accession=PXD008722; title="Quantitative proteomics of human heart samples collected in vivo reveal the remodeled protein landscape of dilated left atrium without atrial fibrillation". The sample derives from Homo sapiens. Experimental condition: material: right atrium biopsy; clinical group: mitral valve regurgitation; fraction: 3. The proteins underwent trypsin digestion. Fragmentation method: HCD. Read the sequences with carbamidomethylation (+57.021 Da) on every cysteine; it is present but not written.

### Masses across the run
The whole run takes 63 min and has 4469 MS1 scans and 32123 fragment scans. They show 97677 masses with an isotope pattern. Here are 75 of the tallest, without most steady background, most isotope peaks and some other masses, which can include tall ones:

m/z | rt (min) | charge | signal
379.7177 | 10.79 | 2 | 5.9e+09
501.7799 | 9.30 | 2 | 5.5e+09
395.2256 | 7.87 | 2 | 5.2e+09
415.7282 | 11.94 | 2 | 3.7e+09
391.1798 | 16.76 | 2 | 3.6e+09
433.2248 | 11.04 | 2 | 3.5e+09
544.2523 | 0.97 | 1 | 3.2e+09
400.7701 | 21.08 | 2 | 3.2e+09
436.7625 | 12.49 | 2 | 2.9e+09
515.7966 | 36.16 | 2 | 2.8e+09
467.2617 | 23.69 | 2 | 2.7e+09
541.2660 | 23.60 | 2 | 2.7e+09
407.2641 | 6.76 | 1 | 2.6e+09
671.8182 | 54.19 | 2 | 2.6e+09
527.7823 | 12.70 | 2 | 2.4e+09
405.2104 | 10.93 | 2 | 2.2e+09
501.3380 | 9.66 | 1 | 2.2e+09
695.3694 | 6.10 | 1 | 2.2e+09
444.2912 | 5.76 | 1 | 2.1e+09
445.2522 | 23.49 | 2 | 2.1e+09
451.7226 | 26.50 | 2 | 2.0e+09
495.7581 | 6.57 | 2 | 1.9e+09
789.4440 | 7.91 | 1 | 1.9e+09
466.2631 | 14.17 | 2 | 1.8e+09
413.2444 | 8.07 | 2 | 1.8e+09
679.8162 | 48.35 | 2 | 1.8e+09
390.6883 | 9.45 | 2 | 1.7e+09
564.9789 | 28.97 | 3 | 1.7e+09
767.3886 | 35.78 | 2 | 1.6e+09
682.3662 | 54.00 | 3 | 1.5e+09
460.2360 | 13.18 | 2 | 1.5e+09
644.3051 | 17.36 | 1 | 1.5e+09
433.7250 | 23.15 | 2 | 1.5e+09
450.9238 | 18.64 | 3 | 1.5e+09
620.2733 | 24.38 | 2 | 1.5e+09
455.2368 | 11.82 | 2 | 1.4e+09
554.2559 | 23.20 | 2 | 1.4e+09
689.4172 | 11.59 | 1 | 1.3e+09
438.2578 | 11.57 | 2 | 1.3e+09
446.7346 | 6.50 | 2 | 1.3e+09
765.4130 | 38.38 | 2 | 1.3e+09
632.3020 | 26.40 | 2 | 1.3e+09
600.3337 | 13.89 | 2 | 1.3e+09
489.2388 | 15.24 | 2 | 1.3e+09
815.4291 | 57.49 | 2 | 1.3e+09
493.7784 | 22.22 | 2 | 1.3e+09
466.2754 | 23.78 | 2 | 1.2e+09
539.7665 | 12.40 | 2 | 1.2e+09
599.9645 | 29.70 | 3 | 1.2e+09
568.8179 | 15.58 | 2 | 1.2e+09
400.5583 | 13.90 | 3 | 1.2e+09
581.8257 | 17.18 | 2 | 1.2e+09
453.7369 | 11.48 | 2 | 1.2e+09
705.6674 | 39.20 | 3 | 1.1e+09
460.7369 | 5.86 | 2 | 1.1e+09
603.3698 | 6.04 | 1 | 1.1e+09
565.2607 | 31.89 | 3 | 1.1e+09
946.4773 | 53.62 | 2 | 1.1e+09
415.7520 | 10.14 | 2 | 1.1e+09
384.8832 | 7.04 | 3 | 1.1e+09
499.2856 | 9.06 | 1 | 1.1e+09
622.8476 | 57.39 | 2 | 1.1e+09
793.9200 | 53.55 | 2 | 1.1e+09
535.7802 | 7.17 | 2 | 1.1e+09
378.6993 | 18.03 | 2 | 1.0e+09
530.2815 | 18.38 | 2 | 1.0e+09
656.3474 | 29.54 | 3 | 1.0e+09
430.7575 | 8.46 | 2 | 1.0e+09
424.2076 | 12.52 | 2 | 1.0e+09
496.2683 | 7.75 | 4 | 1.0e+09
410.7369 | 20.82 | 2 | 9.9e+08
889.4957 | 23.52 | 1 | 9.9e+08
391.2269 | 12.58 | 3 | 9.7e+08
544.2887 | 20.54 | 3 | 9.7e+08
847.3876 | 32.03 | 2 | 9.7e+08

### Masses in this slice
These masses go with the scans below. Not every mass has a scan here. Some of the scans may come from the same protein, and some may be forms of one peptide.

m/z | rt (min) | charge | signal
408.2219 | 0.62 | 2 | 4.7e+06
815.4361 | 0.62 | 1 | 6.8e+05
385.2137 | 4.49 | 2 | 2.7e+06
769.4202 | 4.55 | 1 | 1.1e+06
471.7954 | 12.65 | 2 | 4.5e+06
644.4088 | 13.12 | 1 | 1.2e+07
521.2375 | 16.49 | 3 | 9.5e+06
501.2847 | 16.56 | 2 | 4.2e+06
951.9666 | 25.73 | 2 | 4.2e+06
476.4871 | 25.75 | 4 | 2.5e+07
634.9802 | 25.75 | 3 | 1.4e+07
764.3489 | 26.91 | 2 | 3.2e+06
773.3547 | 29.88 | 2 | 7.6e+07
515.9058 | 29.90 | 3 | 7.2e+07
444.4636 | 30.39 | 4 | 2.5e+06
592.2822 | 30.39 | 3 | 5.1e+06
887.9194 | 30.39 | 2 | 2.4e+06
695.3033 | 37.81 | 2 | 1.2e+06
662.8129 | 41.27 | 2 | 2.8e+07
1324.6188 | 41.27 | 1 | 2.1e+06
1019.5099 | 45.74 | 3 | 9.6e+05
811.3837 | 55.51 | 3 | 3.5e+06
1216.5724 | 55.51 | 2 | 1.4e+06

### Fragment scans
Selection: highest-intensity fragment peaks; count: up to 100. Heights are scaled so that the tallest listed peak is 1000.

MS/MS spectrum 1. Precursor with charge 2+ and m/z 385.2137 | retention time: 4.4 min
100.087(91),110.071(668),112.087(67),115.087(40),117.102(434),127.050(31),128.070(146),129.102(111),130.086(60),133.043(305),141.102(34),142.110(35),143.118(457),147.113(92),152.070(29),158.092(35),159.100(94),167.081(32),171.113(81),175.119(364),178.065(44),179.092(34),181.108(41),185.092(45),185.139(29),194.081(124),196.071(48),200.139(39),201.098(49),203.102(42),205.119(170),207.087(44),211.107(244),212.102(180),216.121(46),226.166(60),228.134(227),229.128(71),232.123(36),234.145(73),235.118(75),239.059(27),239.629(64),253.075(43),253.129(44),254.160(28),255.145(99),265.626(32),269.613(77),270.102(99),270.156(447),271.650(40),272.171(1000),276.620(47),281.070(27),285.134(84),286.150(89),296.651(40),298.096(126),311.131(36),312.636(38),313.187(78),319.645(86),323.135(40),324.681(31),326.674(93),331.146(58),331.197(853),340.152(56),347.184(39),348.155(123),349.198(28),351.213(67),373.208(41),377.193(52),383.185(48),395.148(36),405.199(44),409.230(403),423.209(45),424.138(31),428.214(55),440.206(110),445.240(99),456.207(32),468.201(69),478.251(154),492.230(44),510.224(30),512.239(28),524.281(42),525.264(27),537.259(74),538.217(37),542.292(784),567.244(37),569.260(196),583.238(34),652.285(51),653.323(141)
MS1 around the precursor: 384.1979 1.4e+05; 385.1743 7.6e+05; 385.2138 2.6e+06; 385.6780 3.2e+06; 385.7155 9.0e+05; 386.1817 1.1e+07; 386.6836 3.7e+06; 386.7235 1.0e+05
Proposed peptides:
1) VQPNPSK, 0.98
Fragment assignments: 147.113 -> y1, 234.145 -> y2, 331.197 -> y3, 445.240 -> y4, 542.292 -> y5, 271.650 -> y5 2+, 228.134 -> b2, 129.102 -> y1-H2O, 130.086 -> y1-NH3, 313.187 -> y3-H2O, 428.214 -> y4-NH3, 524.281 -> y5-H2O, 525.264 -> y5-NH3, 653.323 -> y6-NH3, 326.674 -> y6-H2O 2+, 211.107 -> b2-NH3, 200.139 -> a2

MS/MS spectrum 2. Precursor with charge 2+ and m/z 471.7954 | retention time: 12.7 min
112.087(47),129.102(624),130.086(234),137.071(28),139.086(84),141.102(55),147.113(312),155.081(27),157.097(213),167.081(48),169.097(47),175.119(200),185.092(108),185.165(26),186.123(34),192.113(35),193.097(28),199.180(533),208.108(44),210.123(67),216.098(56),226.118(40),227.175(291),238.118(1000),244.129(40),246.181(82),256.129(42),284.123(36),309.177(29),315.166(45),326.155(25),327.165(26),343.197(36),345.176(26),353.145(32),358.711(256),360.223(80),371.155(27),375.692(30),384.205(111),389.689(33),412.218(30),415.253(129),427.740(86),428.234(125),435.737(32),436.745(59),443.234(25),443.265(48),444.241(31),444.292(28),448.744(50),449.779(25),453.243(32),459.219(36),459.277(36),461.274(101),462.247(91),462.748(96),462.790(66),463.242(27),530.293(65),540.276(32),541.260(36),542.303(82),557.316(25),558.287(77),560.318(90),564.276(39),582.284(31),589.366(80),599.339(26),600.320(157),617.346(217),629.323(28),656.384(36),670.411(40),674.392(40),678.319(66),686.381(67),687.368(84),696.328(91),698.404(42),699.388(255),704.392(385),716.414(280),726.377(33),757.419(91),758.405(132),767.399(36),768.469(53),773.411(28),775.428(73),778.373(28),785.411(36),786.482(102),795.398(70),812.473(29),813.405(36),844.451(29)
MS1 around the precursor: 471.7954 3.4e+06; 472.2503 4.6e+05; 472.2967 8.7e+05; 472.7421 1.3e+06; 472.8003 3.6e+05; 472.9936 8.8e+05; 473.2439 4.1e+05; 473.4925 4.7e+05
Proposed peptides:
1) LIVGTAGRR, 0.99
Fragment assignments: 175.119 -> y1, 459.277 -> y4, 617.346 -> y6, 309.177 -> y6 2+, 716.414 -> y7, 358.711 -> y7 2+, 415.253 -> y8 2+, 227.175 -> b2, 768.469 -> b8, 599.339 -> y6-H2O, 600.320 -> y6-NH3, 698.404 -> y7-H2O, 699.388 -> y7-NH3, 812.473 -> y8-NH3, 199.180 -> a2, 462.790 -> p-H2O 2+, 112.087 -> imm(R-NH3)

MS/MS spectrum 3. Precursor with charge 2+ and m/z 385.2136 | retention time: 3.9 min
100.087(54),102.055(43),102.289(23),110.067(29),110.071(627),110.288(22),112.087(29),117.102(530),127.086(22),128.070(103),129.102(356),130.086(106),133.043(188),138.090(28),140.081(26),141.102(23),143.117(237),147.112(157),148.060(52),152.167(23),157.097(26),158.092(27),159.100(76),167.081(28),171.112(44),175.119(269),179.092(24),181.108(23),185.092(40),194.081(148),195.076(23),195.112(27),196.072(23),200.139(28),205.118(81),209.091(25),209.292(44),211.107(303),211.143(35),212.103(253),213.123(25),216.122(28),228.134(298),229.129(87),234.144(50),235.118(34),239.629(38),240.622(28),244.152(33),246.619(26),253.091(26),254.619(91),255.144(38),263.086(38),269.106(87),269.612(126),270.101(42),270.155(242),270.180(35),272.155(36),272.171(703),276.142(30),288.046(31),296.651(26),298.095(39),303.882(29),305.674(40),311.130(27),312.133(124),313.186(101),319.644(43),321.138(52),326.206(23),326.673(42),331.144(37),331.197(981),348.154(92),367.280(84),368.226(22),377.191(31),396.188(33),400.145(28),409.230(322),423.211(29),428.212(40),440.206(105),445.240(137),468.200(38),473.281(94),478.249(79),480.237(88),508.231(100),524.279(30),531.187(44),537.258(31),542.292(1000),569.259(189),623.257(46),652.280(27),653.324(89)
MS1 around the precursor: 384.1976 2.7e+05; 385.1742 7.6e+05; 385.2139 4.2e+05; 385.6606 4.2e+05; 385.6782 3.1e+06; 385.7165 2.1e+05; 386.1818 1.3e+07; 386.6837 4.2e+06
The same precursor as scan 1. Recurring here: scan 1's b2, y1, y2, y3, y4 and y5.
Proposed peptides:
1) VQPNPSK, 0.98
Fragment assignments: 147.112 -> y1, 234.144 -> y2, 331.197 -> y3, 445.240 -> y4, 542.292 -> y5, 228.134 -> b2, 129.102 -> y1-H2O, 130.086 -> y1-NH3, 313.186 -> y3-H2O, 428.212 -> y4-NH3, 524.279 -> y5-H2O, 653.324 -> y6-NH3, 326.673 -> y6-H2O 2+, 211.107 -> b2-NH3, 200.139 -> a2, 396.188 -> int PNPS

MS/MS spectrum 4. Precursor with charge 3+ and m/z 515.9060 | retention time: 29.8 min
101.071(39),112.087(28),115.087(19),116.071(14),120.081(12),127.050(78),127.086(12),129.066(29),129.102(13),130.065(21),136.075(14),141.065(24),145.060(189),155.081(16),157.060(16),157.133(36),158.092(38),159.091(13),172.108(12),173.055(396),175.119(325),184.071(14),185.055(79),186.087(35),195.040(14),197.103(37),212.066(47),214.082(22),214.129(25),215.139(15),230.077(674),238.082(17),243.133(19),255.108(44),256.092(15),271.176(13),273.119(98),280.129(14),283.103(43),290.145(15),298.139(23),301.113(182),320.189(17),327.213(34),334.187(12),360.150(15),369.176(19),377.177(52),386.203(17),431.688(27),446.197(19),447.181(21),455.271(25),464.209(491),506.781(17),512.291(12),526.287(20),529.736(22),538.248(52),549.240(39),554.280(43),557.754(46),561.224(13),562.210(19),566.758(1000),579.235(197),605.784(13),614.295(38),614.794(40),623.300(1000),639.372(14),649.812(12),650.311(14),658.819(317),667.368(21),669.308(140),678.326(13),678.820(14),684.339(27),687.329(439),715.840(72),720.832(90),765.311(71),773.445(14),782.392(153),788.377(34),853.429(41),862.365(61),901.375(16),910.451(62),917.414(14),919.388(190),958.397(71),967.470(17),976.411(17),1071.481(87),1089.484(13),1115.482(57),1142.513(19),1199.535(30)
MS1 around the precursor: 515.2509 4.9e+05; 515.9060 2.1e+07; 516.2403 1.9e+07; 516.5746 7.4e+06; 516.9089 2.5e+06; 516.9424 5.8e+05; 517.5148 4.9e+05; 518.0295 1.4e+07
Proposed peptides:
1) DGGALGRGPWDSSDR, 0.99
Fragment assignments: 175.119 -> y1, 290.145 -> y2, 377.177 -> y3, 464.209 -> y4, 579.235 -> y5, 765.311 -> y6, 862.365 -> y7, 431.688 -> y7 2+, 919.388 -> y8, 538.248 -> y9 2+, 566.758 -> y10 2+, 623.300 -> y11 2+, 658.819 -> y12 2+, 687.329 -> y13 2+, 715.840 -> y14 2+, 173.055 -> b2, 230.077 -> b3, 301.113 -> b4, 684.339 -> b8, 967.470 -> b10, 158.092 -> y1-NH3, 273.119 -> y2-NH3, 360.150 -> y3-NH3, 446.197 -> y4-H2O, 447.181 -> y4-NH3, 561.224 -> y5-H2O, 562.210 -> y5-NH3, 901.375 -> y8-H2O, 529.736 -> y9-NH3 2+, 1115.482 -> y10-NH3, 557.754 -> y10-H2O 2+, 614.295 -> y11-H2O 2+, 649.812 -> y12-H2O 2+, 650.311 -> y12-NH3 2+, 678.326 -> y13-H2O 2+, 678.820 -> y13-NH3 2+, 212.066 -> b3-H2O, 283.103 -> b4-H2O, 145.060 -> a2, 101.071 -> int GA-CO, 127.086 -> int GP-CO, 129.066 -> int GA, 155.081 -> int GP, 186.087 -> int GGA, 214.129 -> int GR, 327.213 -> int LGR, 112.087 -> imm(R-NH3), 159.091 -> imm(W), 614.794 -> y11-H2O 2+ isotope

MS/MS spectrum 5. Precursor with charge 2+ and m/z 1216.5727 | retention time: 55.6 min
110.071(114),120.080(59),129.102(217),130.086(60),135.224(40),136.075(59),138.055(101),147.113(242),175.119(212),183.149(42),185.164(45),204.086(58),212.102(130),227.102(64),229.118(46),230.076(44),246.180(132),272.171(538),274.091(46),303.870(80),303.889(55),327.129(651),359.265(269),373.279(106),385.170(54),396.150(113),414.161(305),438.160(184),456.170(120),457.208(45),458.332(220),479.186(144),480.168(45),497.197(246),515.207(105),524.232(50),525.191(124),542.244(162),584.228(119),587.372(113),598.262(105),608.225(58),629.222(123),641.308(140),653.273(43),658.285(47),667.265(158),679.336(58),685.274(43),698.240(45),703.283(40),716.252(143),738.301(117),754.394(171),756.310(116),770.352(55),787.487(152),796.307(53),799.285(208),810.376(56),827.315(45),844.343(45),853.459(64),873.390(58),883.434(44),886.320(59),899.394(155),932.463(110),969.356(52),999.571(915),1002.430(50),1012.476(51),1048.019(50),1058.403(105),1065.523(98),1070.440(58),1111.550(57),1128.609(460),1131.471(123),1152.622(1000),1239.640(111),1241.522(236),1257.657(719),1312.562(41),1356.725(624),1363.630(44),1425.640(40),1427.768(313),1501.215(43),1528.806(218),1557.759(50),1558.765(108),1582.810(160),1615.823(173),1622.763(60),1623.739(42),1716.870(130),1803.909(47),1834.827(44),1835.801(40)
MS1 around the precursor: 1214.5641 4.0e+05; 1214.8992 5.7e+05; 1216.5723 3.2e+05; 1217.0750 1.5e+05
Proposed peptides:
1) (+42.01)-MEPNDSTSTAVEEPDSLEVLVK, 0.99
Fragment assignments: 147.113 -> y1, 246.180 -> y2, 359.265 -> y3, 458.332 -> y4, 587.372 -> y5, 787.487 -> y7, 999.571 -> y9, 1128.609 -> y10, 1257.657 -> y11, 1356.725 -> y12, 1427.768 -> y13, 1528.806 -> y14, 1615.823 -> y15, 1716.870 -> y16, 1803.909 -> y17, 1065.523 -> y20 2+, 629.222 -> b5, 716.252 -> b6, 129.102 -> y1-H2O, 130.086 -> y1-NH3, 1239.640 -> y11-H2O, 698.240 -> b6-H2O, 799.285 -> b7-H2O, 886.320 -> b8-H2O, 1058.403 -> b10-H2O, 327.129 -> int PND, 414.161 -> int PNDS, 456.170 -> int EPND, 515.207 -> int PNDST, 542.244 -> int PDSLE, 641.308 -> int PDSLEV

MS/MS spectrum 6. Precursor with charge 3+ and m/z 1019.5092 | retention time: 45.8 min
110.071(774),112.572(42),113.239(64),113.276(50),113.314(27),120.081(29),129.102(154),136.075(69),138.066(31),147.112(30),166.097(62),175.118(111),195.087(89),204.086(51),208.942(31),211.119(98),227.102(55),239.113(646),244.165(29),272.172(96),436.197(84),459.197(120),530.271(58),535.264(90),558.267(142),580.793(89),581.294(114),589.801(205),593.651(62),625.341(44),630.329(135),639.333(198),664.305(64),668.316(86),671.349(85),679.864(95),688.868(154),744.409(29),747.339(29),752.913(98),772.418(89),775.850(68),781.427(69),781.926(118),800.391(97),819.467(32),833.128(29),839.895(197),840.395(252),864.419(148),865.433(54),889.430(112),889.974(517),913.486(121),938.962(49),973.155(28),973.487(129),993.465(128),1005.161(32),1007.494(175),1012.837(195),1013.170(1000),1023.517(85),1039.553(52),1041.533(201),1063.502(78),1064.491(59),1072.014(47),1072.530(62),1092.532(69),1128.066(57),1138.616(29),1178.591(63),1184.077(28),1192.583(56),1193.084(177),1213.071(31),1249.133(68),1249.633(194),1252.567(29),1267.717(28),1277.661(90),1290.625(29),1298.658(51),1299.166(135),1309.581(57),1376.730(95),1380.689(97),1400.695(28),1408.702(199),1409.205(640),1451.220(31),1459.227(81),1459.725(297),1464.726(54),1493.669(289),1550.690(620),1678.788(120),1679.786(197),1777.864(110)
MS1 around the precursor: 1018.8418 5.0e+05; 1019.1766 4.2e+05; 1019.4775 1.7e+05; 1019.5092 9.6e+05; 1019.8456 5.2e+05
Proposed peptides:
1) HTGYVIELQHVVKGPSGCVESLEVTCR selected as M+2, 0.99
Fragment assignments: 175.118 -> y1, 436.197 -> y3, 535.264 -> y4, 664.305 -> y5, 864.419 -> y7, 993.465 -> y8, 1092.532 -> y9, 1252.567 -> y10, 1309.581 -> y11, 1493.669 -> y13, 747.339 -> y13 2+, 1550.690 -> y14, 775.850 -> y14 2+, 1678.788 -> y15, 839.895 -> y15 2+, 1777.864 -> y16, 889.430 -> y16 2+, 938.962 -> y17 2+, 1007.494 -> y18 2+, 1128.066 -> y20 2+, 1192.583 -> y21 2+, 1249.133 -> y22 2+, 1298.658 -> y23 2+, 1408.702 -> y25 2+, 1459.227 -> y26 2+, 973.155 -> y26 3+, 239.113 -> b2, 459.197 -> b4, 558.267 -> b5, 671.349 -> b6, 800.391 -> b7, 1041.533 -> b9, 1178.591 -> b10, 589.801 -> b10 2+, 1277.661 -> b11, 639.333 -> b11 2+, 1376.730 -> b12, 688.868 -> b12 2+, 752.913 -> b13 2+, 781.427 -> b14 2+, 1184.077 -> y21-NH3 2+, 1023.517 -> b9-H2O, 580.793 -> b10-H2O 2+, 630.329 -> b11-H2O 2+, 679.864 -> b12-H2O 2+, 744.409 -> b13-NH3 2+, 772.418 -> b14-H2O 2+, 973.487 -> b18-NH3 2+, 211.119 -> a2, 530.271 -> a5, 1012.837 -> p-H2O 3+, 1013.170 -> p-NH3 3+, 110.071 -> imm(H), 136.075 -> imm(Y), 581.294 -> b10-H2O 2+ isotope, 781.926 -> b14 2+ isotope, 840.395 -> y15 2+ isotope, 1193.084 -> y21 2+ isotope, 1249.633 -> y22 2+ isotope, 1299.166 -> y23 2+ isotope, 1409.205 -> y25 2+ isotope, 1459.725 -> y26 2+ isotope, 1679.786 -> y15 isotope

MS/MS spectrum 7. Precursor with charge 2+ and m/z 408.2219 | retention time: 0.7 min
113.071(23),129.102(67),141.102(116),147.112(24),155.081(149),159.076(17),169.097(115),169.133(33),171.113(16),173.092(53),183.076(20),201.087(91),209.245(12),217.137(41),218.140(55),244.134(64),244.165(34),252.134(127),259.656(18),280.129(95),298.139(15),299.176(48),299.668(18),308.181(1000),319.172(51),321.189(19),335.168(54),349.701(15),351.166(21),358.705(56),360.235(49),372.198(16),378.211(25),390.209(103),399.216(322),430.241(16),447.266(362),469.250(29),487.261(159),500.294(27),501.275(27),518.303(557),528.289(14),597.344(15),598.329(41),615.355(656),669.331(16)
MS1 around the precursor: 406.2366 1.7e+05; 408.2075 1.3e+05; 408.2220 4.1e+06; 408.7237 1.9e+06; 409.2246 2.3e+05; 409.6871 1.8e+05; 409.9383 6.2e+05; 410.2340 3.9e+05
Proposed peptides:
1) (+42.01)-GTPASGRK, 0.99
Fragment assignments: 147.112 -> y1, 360.235 -> y3, 447.266 -> y4, 518.303 -> y5, 259.656 -> y5 2+, 615.355 -> y6, 308.181 -> y6 2+, 358.705 -> y7 2+, 201.087 -> b2, 298.139 -> b3, 669.331 -> b7, 335.168 -> b7 2+, 129.102 -> y1-H2O, 430.241 -> y4-NH3, 500.294 -> y5-H2O, 501.275 -> y5-NH3, 597.344 -> y6-H2O, 598.329 -> y6-NH3, 299.176 -> y6-H2O 2+, 299.668 -> y6-NH3 2+, 349.701 -> y7-H2O 2+, 183.076 -> b2-H2O, 280.129 -> b3-H2O, 351.166 -> b4-H2O, 173.092 -> a2, 399.216 -> p-H2O 2+, 141.102 -> int PA-CO, 159.076 -> int AS, 169.097 -> int PA, 372.198 -> int ASGR, 469.250 -> int PASGR

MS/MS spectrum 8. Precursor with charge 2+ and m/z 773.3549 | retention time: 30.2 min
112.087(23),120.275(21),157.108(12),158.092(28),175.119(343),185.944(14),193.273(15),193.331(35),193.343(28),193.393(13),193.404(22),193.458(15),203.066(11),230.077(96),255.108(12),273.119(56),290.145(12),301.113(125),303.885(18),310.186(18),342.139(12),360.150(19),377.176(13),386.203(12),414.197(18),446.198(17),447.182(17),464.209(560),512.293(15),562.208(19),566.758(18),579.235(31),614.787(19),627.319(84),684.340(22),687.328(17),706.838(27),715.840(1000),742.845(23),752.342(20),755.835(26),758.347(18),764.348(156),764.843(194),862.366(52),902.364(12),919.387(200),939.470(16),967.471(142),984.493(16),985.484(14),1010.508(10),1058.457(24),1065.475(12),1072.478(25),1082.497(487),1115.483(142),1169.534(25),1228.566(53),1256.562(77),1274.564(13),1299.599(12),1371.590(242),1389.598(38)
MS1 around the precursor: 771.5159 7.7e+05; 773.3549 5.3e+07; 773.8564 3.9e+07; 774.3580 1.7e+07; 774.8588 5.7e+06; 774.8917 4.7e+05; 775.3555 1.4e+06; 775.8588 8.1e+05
Same neutral mass as scan 4, in a different charge state and at about the same time. Recurring here: that scan's y3, y4, y5, y7, y8, y10 2+, y13 2+ and y14 2+.
Proposed peptides:
1) DGGALGRGPWDSSDR, 0.99
Fragment assignments: 175.119 -> y1, 290.145 -> y2, 377.176 -> y3, 464.209 -> y4, 579.235 -> y5, 862.366 -> y7, 919.387 -> y8, 566.758 -> y10 2+, 687.328 -> y13 2+, 715.840 -> y14 2+, 230.077 -> b3, 301.113 -> b4, 414.197 -> b5, 627.319 -> b7, 684.340 -> b8, 967.471 -> b10, 1082.497 -> b11, 1169.534 -> b12, 1256.562 -> b13, 1371.590 -> b14, 157.108 -> y1-H2O, 158.092 -> y1-NH3, 273.119 -> y2-NH3, 360.150 -> y3-NH3, 446.198 -> y4-H2O, 447.182 -> y4-NH3, 562.208 -> y5-NH3, 902.364 -> y8-NH3, 1058.457 -> y9-NH3, 1115.483 -> y10-NH3, 1228.566 -> y11-NH3, 614.787 -> y11-NH3 2+, 1299.599 -> y12-NH3, 706.838 -> y14-H2O 2+, 1065.475 -> b11-NH3, 386.203 -> a5, 939.470 -> a10, 764.348 -> p-H2O 2+, 764.843 -> p-NH3 2+, 203.066 -> int DS, 112.087 -> imm(R-NH3)

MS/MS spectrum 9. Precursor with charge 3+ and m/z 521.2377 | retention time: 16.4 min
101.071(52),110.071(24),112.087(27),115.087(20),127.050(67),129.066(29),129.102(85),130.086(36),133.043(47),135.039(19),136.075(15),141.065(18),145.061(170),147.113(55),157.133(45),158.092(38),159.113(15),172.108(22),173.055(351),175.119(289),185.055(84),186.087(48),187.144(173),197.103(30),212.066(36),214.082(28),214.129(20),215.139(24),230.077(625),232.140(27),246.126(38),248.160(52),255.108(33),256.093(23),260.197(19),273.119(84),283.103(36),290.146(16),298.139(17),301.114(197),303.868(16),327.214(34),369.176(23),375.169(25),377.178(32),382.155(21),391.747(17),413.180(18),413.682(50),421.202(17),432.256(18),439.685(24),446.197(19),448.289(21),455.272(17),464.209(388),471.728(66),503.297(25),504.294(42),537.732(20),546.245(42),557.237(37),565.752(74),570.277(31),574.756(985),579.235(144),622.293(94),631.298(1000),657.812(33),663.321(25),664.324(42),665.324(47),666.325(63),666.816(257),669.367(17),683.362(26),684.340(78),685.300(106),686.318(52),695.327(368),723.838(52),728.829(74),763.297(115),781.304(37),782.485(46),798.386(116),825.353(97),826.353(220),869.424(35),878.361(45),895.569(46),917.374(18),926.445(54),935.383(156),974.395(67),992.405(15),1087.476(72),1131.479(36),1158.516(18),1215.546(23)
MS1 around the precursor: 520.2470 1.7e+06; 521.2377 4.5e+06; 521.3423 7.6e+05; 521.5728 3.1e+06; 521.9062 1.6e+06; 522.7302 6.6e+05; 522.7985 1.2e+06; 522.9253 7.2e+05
Compared with scan 4, this peptide measures about 16.00 Da heavier. Recurring here: scan 4's b3, b4, b8, y1, y2, y3, y4 and y5. Shifted by that mass, divided by the ion's charge: scan 4's y6 to 781.304, y7 to 878.361, y7 2+ to 439.685, y8 to 935.383, y9 2+ to 546.245.
Proposed peptides:
1) DGGALGRGPW(+15.99)DSSDR, 0.90
Fragment assignments: 175.119 -> y1, 290.146 -> y2, 377.178 -> y3, 464.209 -> y4, 579.235 -> y5, 781.304 -> y6, 878.361 -> y7, 439.685 -> y7 2+, 935.383 -> y8, 546.245 -> y9 2+, 574.756 -> y10 2+, 631.298 -> y11 2+, 666.816 -> y12 2+, 695.327 -> y13 2+, 723.838 -> y14 2+, 173.055 -> b2, 230.077 -> b3, 301.114 -> b4, 684.340 -> b8, 158.092 -> y1-NH3, 273.119 -> y2-NH3, 446.197 -> y4-H2O, 763.297 -> y6-H2O, 382.155 -> y6-H2O 2+, 917.374 -> y8-H2O, 537.732 -> y9-NH3 2+, 1131.479 -> y10-NH3, 565.752 -> y10-H2O 2+, 622.293 -> y11-H2O 2+, 657.812 -> y12-H2O 2+, 686.318 -> y13-H2O 2+, 212.066 -> b3-H2O, 283.103 -> b4-H2O, 666.325 -> b8-H2O, 145.061 -> a2, 101.071 -> int GA-CO, 129.066 -> int GA, 186.087 -> int GGA, 214.129 -> int GR, 327.214 -> int LGR, 112.087 -> imm(R-NH3)

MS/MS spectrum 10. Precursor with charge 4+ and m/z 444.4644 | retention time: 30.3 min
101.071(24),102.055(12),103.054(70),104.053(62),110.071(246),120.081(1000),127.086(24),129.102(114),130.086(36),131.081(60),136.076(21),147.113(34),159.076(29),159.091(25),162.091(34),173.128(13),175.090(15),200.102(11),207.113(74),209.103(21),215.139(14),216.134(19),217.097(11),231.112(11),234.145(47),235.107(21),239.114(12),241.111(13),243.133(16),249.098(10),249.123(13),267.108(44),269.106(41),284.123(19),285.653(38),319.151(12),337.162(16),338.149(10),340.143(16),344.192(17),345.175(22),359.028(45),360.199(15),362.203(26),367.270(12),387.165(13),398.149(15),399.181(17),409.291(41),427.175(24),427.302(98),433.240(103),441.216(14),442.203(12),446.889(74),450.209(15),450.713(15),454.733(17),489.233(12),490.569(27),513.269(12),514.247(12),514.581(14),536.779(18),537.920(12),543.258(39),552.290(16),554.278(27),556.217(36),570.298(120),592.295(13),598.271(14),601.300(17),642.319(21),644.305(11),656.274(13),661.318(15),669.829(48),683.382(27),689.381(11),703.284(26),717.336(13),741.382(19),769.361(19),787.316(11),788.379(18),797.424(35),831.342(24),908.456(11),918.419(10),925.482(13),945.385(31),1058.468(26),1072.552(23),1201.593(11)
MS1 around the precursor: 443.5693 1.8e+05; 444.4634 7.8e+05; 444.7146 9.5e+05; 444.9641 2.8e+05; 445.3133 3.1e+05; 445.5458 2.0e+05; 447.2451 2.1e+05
Proposed peptides:
1) FSAMHEFQNLHAQSK, 0.99
Fragment assignments: 147.113 -> y1, 234.145 -> y2, 362.203 -> y3, 433.240 -> y4, 570.298 -> y5, 285.653 -> y5 2+, 683.382 -> y6, 797.424 -> y7, 925.482 -> y8, 1072.552 -> y9, 536.779 -> y9 2+, 1201.593 -> y10, 601.300 -> y10 2+, 669.829 -> y11 2+, 446.889 -> y11 3+, 490.569 -> y12 3+, 514.247 -> y13 3+, 543.258 -> y14 3+, 235.107 -> b2, 703.284 -> b6, 129.102 -> y1-H2O, 130.086 -> y1-NH3, 216.134 -> y2-H2O, 344.192 -> y3-H2O, 345.175 -> y3-NH3, 552.290 -> y5-H2O, 908.456 -> y8-NH3, 454.733 -> y8-NH3 2+, 592.295 -> y10-H2O 2+, 661.318 -> y11-NH3 2+, 217.097 -> b2-H2O, 207.113 -> a2, 131.081 -> int SA-CO, 159.076 -> int SA, 200.102 -> int AQ, 209.103 -> int HA, 239.114 -> int HE-CO, 241.111 -> int MH-CO, 249.098 -> int HE-H2O, 267.108 -> int HE, 269.106 -> int MH, 337.162 -> int HAQ, 340.143 -> int AMH, 398.149 -> int MHE, 427.175 -> int SAMH, 101.071 -> imm(Q), 102.055 -> imm(E), 104.053 -> imm(M), 110.071 -> imm(H), 120.081 -> imm(F), 514.581 -> y13 3+ isotope

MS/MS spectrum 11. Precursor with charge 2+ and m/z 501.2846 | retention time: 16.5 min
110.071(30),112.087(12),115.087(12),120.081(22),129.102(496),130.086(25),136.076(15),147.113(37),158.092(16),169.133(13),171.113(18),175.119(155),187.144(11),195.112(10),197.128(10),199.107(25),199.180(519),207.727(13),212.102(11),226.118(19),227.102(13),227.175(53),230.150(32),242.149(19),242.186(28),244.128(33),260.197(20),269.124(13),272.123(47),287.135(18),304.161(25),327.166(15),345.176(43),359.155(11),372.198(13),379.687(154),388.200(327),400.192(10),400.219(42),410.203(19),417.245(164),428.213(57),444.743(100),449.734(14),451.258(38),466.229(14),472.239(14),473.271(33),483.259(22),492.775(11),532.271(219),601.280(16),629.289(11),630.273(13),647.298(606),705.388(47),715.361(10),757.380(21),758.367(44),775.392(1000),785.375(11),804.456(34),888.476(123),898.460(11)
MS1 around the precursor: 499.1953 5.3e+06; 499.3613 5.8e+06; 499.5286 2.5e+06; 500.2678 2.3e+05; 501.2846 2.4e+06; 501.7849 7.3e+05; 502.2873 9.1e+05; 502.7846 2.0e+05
Proposed peptides:
1) LIKDDIER, 0.99
Fragment assignments: 175.119 -> y1, 304.161 -> y2, 417.245 -> y3, 532.271 -> y4, 647.298 -> y5, 775.392 -> y6, 388.200 -> y6 2+, 888.476 -> y7, 444.743 -> y7 2+, 227.175 -> b2, 158.092 -> y1-NH3, 287.135 -> y2-NH3, 400.219 -> y3-NH3, 629.289 -> y5-H2O, 630.273 -> y5-NH3, 757.380 -> y6-H2O, 758.367 -> y6-NH3, 379.687 -> y6-NH3 2+, 199.180 -> a2, 492.775 -> p-NH3 2+, 242.186 -> int IK, 244.128 -> int KD, 359.155 -> int KDD, 472.239 -> int IKDD, 112.087 -> imm(R-NH3)

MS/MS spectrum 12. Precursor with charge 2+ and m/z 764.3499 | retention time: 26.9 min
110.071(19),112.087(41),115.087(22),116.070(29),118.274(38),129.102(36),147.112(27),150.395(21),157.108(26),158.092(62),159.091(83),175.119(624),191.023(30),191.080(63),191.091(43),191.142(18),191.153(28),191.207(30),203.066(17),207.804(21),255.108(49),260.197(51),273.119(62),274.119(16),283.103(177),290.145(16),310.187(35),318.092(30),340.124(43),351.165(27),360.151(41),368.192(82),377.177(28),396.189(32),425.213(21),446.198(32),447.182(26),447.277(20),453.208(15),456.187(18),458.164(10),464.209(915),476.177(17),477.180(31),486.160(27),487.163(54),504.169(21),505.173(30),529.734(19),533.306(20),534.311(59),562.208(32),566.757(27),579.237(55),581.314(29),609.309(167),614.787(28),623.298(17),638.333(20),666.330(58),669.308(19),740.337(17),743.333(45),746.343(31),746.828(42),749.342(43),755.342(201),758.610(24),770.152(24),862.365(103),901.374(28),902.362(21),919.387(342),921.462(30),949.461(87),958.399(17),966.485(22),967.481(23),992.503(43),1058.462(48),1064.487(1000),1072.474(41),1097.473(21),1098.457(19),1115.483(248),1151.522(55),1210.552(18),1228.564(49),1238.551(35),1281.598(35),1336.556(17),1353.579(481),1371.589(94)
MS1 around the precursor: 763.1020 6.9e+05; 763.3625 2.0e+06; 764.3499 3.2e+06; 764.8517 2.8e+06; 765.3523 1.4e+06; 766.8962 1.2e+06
Against scan 8, this peptide measures about 18.01 Da lighter. Recurring here: scan 8's y1, y2, y3, y4, y5, y7, y8 and y10 2+. Moved by the same mass: scan 8's b4 to 283.103, b5 to 396.189, b7 to 609.309, b8 to 666.330, b10 to 949.461.
Proposed peptides:
1) D(-18.01)GGALGRGPWDSSDR, 0.80
2) another sequence or form, 0.20
Fragment assignments: 175.119 -> y1, 290.145 -> y2, 377.177 -> y3, 464.209 -> y4, 579.237 -> y5, 862.365 -> y7, 919.387 -> y8, 566.757 -> y10 2+, 623.298 -> y11 2+, 283.103 -> b4, 396.189 -> b5, 453.208 -> b6, 609.309 -> b7, 666.330 -> b8, 949.461 -> b10, 1064.487 -> b11, 1151.522 -> b12, 1238.551 -> b13, 1353.579 -> b14, 157.108 -> y1-H2O, 158.092 -> y1-NH3, 273.119 -> y2-NH3, 360.151 -> y3-NH3, 446.198 -> y4-H2O, 447.182 -> y4-NH3, 562.208 -> y5-NH3, 901.374 -> y8-H2O, 902.362 -> y8-NH3, 1058.462 -> y9-NH3, 529.734 -> y9-NH3 2+, 1115.483 -> y10-NH3, 1228.564 -> y11-NH3, 614.787 -> y11-NH3 2+, 1336.556 -> b14-NH3, 255.108 -> a4, 368.192 -> a5, 425.213 -> a6, 581.314 -> a7, 638.333 -> a8, 921.462 -> a10, 1210.552 -> a13, 755.342 -> p-H2O 2+, 203.066 -> int DS, 456.187 -> int GPWD, 476.177 -> int WDSS, 112.087 -> imm(R-NH3), 159.091 -> imm(W)

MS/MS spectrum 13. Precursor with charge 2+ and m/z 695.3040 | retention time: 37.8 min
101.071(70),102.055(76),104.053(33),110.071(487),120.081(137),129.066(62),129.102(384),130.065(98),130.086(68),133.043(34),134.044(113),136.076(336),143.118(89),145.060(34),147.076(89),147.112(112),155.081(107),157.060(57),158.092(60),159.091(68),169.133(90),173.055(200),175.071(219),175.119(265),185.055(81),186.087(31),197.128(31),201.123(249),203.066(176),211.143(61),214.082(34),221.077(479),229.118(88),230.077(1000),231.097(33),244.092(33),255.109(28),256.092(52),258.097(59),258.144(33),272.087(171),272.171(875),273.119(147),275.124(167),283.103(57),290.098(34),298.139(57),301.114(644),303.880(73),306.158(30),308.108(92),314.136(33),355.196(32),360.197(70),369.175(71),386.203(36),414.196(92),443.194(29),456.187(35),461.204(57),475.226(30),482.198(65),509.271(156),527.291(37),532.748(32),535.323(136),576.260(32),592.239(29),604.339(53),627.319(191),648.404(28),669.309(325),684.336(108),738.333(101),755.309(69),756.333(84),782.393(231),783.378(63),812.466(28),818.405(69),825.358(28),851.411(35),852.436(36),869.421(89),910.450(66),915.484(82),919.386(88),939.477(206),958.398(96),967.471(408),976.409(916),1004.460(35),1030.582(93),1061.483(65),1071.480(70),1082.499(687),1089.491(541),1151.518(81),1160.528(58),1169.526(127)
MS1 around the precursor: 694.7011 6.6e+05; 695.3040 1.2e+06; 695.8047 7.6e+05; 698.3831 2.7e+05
Against scan 8, the neutral mass is about 156.10 Da lighter. The peaks in common include that scan's b3, b4, b5, b7, b8, b10, b11 and b12. Moved by the same mass: that scan's y2 to 134.044 (y1 here), y3 to 221.077 (y2 here), y4 to 308.108 (y3 here).
Proposed peptides:
1) DGGALGRGPWDSSD, 0.99
Fragment assignments: 134.044 -> y1, 221.077 -> y2, 308.108 -> y3, 919.386 -> y8, 976.409 -> y9, 1089.491 -> y10, 1160.528 -> y11, 173.055 -> b2, 230.077 -> b3, 301.114 -> b4, 414.196 -> b5, 627.319 -> b7, 684.336 -> b8, 967.471 -> b10, 1082.499 -> b11, 1169.526 -> b12, 203.066 -> y2-H2O, 290.098 -> y3-H2O, 958.398 -> y9-H2O, 1071.480 -> y10-H2O, 283.103 -> b4-H2O, 532.748 -> b11-H2O 2+, 1151.518 -> b12-H2O, 576.260 -> b12-H2O 2+, 145.060 -> a2, 273.119 -> a4, 386.203 -> a5, 939.477 -> a10, 101.071 -> int GA-CO, 129.066 -> int GA, 147.076 -> int SS-CO, 155.081 -> int GP, 157.060 -> int SS-H2O, 175.071 -> int SS, 186.087 -> int GGA, 456.187 -> int GPWD, 159.091 -> imm(W)

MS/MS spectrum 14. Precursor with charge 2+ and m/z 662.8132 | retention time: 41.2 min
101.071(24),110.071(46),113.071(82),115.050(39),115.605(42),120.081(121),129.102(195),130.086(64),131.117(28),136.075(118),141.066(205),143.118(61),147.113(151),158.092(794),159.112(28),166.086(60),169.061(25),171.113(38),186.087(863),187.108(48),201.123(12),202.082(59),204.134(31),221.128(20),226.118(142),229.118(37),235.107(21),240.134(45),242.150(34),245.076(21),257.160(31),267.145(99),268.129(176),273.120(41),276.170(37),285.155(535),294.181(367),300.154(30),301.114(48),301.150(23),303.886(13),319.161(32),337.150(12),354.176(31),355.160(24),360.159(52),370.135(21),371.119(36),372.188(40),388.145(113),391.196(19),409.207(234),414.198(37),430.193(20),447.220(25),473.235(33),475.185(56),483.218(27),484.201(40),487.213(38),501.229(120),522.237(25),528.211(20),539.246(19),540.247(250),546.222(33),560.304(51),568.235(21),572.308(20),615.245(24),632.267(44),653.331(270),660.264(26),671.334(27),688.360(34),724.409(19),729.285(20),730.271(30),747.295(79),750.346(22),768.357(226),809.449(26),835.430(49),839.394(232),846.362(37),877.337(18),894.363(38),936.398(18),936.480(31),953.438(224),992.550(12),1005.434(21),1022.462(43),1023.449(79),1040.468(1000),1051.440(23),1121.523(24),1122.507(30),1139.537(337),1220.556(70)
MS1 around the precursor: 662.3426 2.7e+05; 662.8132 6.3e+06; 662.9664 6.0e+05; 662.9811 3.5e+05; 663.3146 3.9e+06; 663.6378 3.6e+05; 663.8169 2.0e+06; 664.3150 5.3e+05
Proposed peptides:
1) NAVSNADLMDFK, 0.99
Fragment assignments: 147.113 -> y1, 294.181 -> y2, 409.207 -> y3, 540.247 -> y4, 653.331 -> y5, 768.357 -> y6, 839.394 -> y7, 953.438 -> y8, 1040.468 -> y9, 1139.537 -> y10, 186.087 -> b2, 285.155 -> b3, 372.188 -> b4, 129.102 -> y1-H2O, 130.086 -> y1-NH3, 276.170 -> y2-H2O, 391.196 -> y3-H2O, 522.237 -> y4-H2O, 750.346 -> y6-H2O, 1022.462 -> y9-H2O, 1023.449 -> y9-NH3, 1121.523 -> y10-H2O, 1122.507 -> y10-NH3, 169.061 -> b2-NH3, 267.145 -> b3-H2O, 268.129 -> b3-NH3, 354.176 -> b4-H2O, 355.160 -> b4-NH3, 158.092 -> a2, 257.160 -> a3, 143.118 -> int AV-CO, 159.112 -> int VS-CO, 171.113 -> int AV, 187.108 -> int VS, 201.123 -> int DL-CO, 202.082 -> int SN, 229.118 -> int DL, 273.120 -> int SNA, 300.154 -> int ADL, 301.114 -> int NAD, 301.150 -> int VSN, 360.159 -> int DLM, 388.145 -> int SNAD, 414.198 -> int NADL, 475.185 -> int DLMD, 120.081 -> imm(F)

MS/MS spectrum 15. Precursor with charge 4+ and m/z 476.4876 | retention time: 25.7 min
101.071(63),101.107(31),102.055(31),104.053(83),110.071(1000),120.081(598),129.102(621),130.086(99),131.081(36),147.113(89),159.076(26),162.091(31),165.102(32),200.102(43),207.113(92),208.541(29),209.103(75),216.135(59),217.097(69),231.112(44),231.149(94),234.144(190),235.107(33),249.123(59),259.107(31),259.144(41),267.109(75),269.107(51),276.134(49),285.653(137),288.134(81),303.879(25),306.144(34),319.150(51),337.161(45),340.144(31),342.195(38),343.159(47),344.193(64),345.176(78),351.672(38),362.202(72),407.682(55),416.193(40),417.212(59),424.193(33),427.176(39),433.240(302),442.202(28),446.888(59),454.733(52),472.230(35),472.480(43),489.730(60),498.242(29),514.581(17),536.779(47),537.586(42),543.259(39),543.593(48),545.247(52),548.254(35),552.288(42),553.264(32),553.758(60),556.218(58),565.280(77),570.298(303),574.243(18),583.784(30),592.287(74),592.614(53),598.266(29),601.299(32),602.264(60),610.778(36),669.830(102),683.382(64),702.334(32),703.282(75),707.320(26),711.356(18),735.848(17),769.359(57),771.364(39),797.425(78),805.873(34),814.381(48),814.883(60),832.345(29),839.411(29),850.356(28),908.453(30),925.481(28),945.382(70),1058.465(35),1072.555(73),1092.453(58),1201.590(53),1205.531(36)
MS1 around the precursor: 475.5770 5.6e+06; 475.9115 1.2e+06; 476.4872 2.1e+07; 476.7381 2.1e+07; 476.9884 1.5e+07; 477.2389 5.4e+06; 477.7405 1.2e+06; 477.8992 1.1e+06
Against scan 10, this peptide measures about 128.09 Da heavier. Shared peaks include that scan's y8, y9, y9 2+, y10, y10 2+, y11 2+, y11 3+ and y14 3+.
Proposed peptides:
1) KFSAMHEFQNLHAQSK, 0.99
Fragment assignments: 147.113 -> y1, 234.144 -> y2, 362.202 -> y3, 433.240 -> y4, 570.298 -> y5, 285.653 -> y5 2+, 683.382 -> y6, 342.195 -> y6 2+, 797.425 -> y7, 925.481 -> y8, 1072.555 -> y9, 536.779 -> y9 2+, 1201.590 -> y10, 601.299 -> y10 2+, 669.830 -> y11 2+, 446.888 -> y11 3+, 814.381 -> y14 2+, 543.259 -> y14 3+, 592.287 -> y15 3+, 565.280 -> b5, 702.334 -> b6, 351.672 -> b6 2+, 416.193 -> b7 2+, 489.730 -> b8 2+, 553.758 -> b9 2+, 610.778 -> b10 2+, 735.848 -> b12 2+, 771.364 -> b13 2+, 514.581 -> b13 3+, 129.102 -> y1-H2O, 130.086 -> y1-NH3, 216.135 -> y2-H2O, 344.193 -> y3-H2O, 345.176 -> y3-NH3, 552.288 -> y5-H2O, 908.453 -> y8-NH3, 454.733 -> y8-NH3 2+, 805.873 -> y14-NH3 2+, 259.144 -> b2-NH3, 417.212 -> b4-NH3, 548.254 -> b5-NH3, 343.159 -> b6-NH3 2+, 407.682 -> b7-NH3 2+, 545.247 -> b9-NH3 2+, 602.264 -> b10-NH3 2+, 101.107 -> a1, 472.230 -> p-NH3 4+, 131.081 -> int SA-CO, 159.076 -> int SA, 200.102 -> int AQ, 207.113 -> int FS-CO, 209.103 -> int HA, 217.097 -> int FS-H2O, 235.107 -> int FS, 267.109 -> int HE, 269.107 -> int MH, 276.134 -> int FQ, 288.134 -> int FSA-H2O, 306.144 -> int FSA, 337.161 -> int HAQ, 340.144 -> int AMH, 424.193 -> int HAQS, 427.176 -> int SAMH, 101.071 -> imm(Q), 102.055 -> imm(E), 104.053 -> imm(M), 110.071 -> imm(H), 120.081 -> imm(F), 472.480 -> p-NH3 4+ isotope, 543.593 -> y14 3+ isotope, 814.883 -> y14 2+ isotope

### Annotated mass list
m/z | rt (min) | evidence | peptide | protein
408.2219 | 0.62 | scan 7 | (+42.01)-GTPASGRK | LRRFIP2
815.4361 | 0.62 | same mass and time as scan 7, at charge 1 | (+42.01)-GTPASGRK | LRRFIP2
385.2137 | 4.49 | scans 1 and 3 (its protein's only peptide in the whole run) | VQPNPSK | ARIH2 (rests on one peptide)
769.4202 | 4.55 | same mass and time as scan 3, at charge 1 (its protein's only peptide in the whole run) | VQPNPSK | ARIH2 (rests on one peptide)
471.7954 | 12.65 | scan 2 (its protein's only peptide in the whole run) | LIVGTAGRR | BUB3 (rests on one peptide)
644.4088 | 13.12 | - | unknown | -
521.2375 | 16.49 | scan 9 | DGGALGRGPW(+15.99)DSSDR | NPPA
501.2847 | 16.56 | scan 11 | LIKDDIER | PDXDC1 (or a close relative)
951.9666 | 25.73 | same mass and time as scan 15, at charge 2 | KFSAMHEFQNLHAQSK | GYS1
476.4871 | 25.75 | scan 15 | KFSAMHEFQNLHAQSK | GYS1
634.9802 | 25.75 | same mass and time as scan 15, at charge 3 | KFSAMHEFQNLHAQSK | GYS1
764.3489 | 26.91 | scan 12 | D(-18.01)GGALGRGPWDSSDR (uncertain) | NPPA, if the peptide is right
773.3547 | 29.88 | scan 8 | DGGALGRGPWDSSDR | NPPA
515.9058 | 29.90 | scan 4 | DGGALGRGPWDSSDR | NPPA
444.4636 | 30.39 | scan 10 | FSAMHEFQNLHAQSK | GYS1
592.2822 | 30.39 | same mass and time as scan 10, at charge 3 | FSAMHEFQNLHAQSK | GYS1
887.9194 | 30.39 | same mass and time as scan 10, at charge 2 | FSAMHEFQNLHAQSK | GYS1
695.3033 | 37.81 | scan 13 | DGGALGRGPWDSSD | NPPA
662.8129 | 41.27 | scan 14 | NAVSNADLMDFK | NPPA
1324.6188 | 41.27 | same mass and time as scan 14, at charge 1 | NAVSNADLMDFK | NPPA
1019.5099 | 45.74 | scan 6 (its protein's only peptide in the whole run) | HTGYVIELQHVVKGPSGCVESLEVTCR selected as M+2 | QARS1 (rests on one peptide)
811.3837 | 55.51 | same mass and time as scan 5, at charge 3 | (+42.01)-MEPNDSTSTAVEEPDSLEVLVK | BAG6
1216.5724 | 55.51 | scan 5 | (+42.01)-MEPNDSTSTAVEEPDSLEVLVK | BAG6

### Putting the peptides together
- Scans 4, 8, 9, 13 and 14: 3 peptides of Natriuretic peptides A (NPPA, P01160). These scans cover residues 30-41 and 93-107 of its 151 residues. Scan 12 may belong here too.
- Scans 10 and 15: 2 peptides of Glycogen [starch] synthase, muscle (GYS1, P13807). These scans cover residues 286-301 of its 737 residues.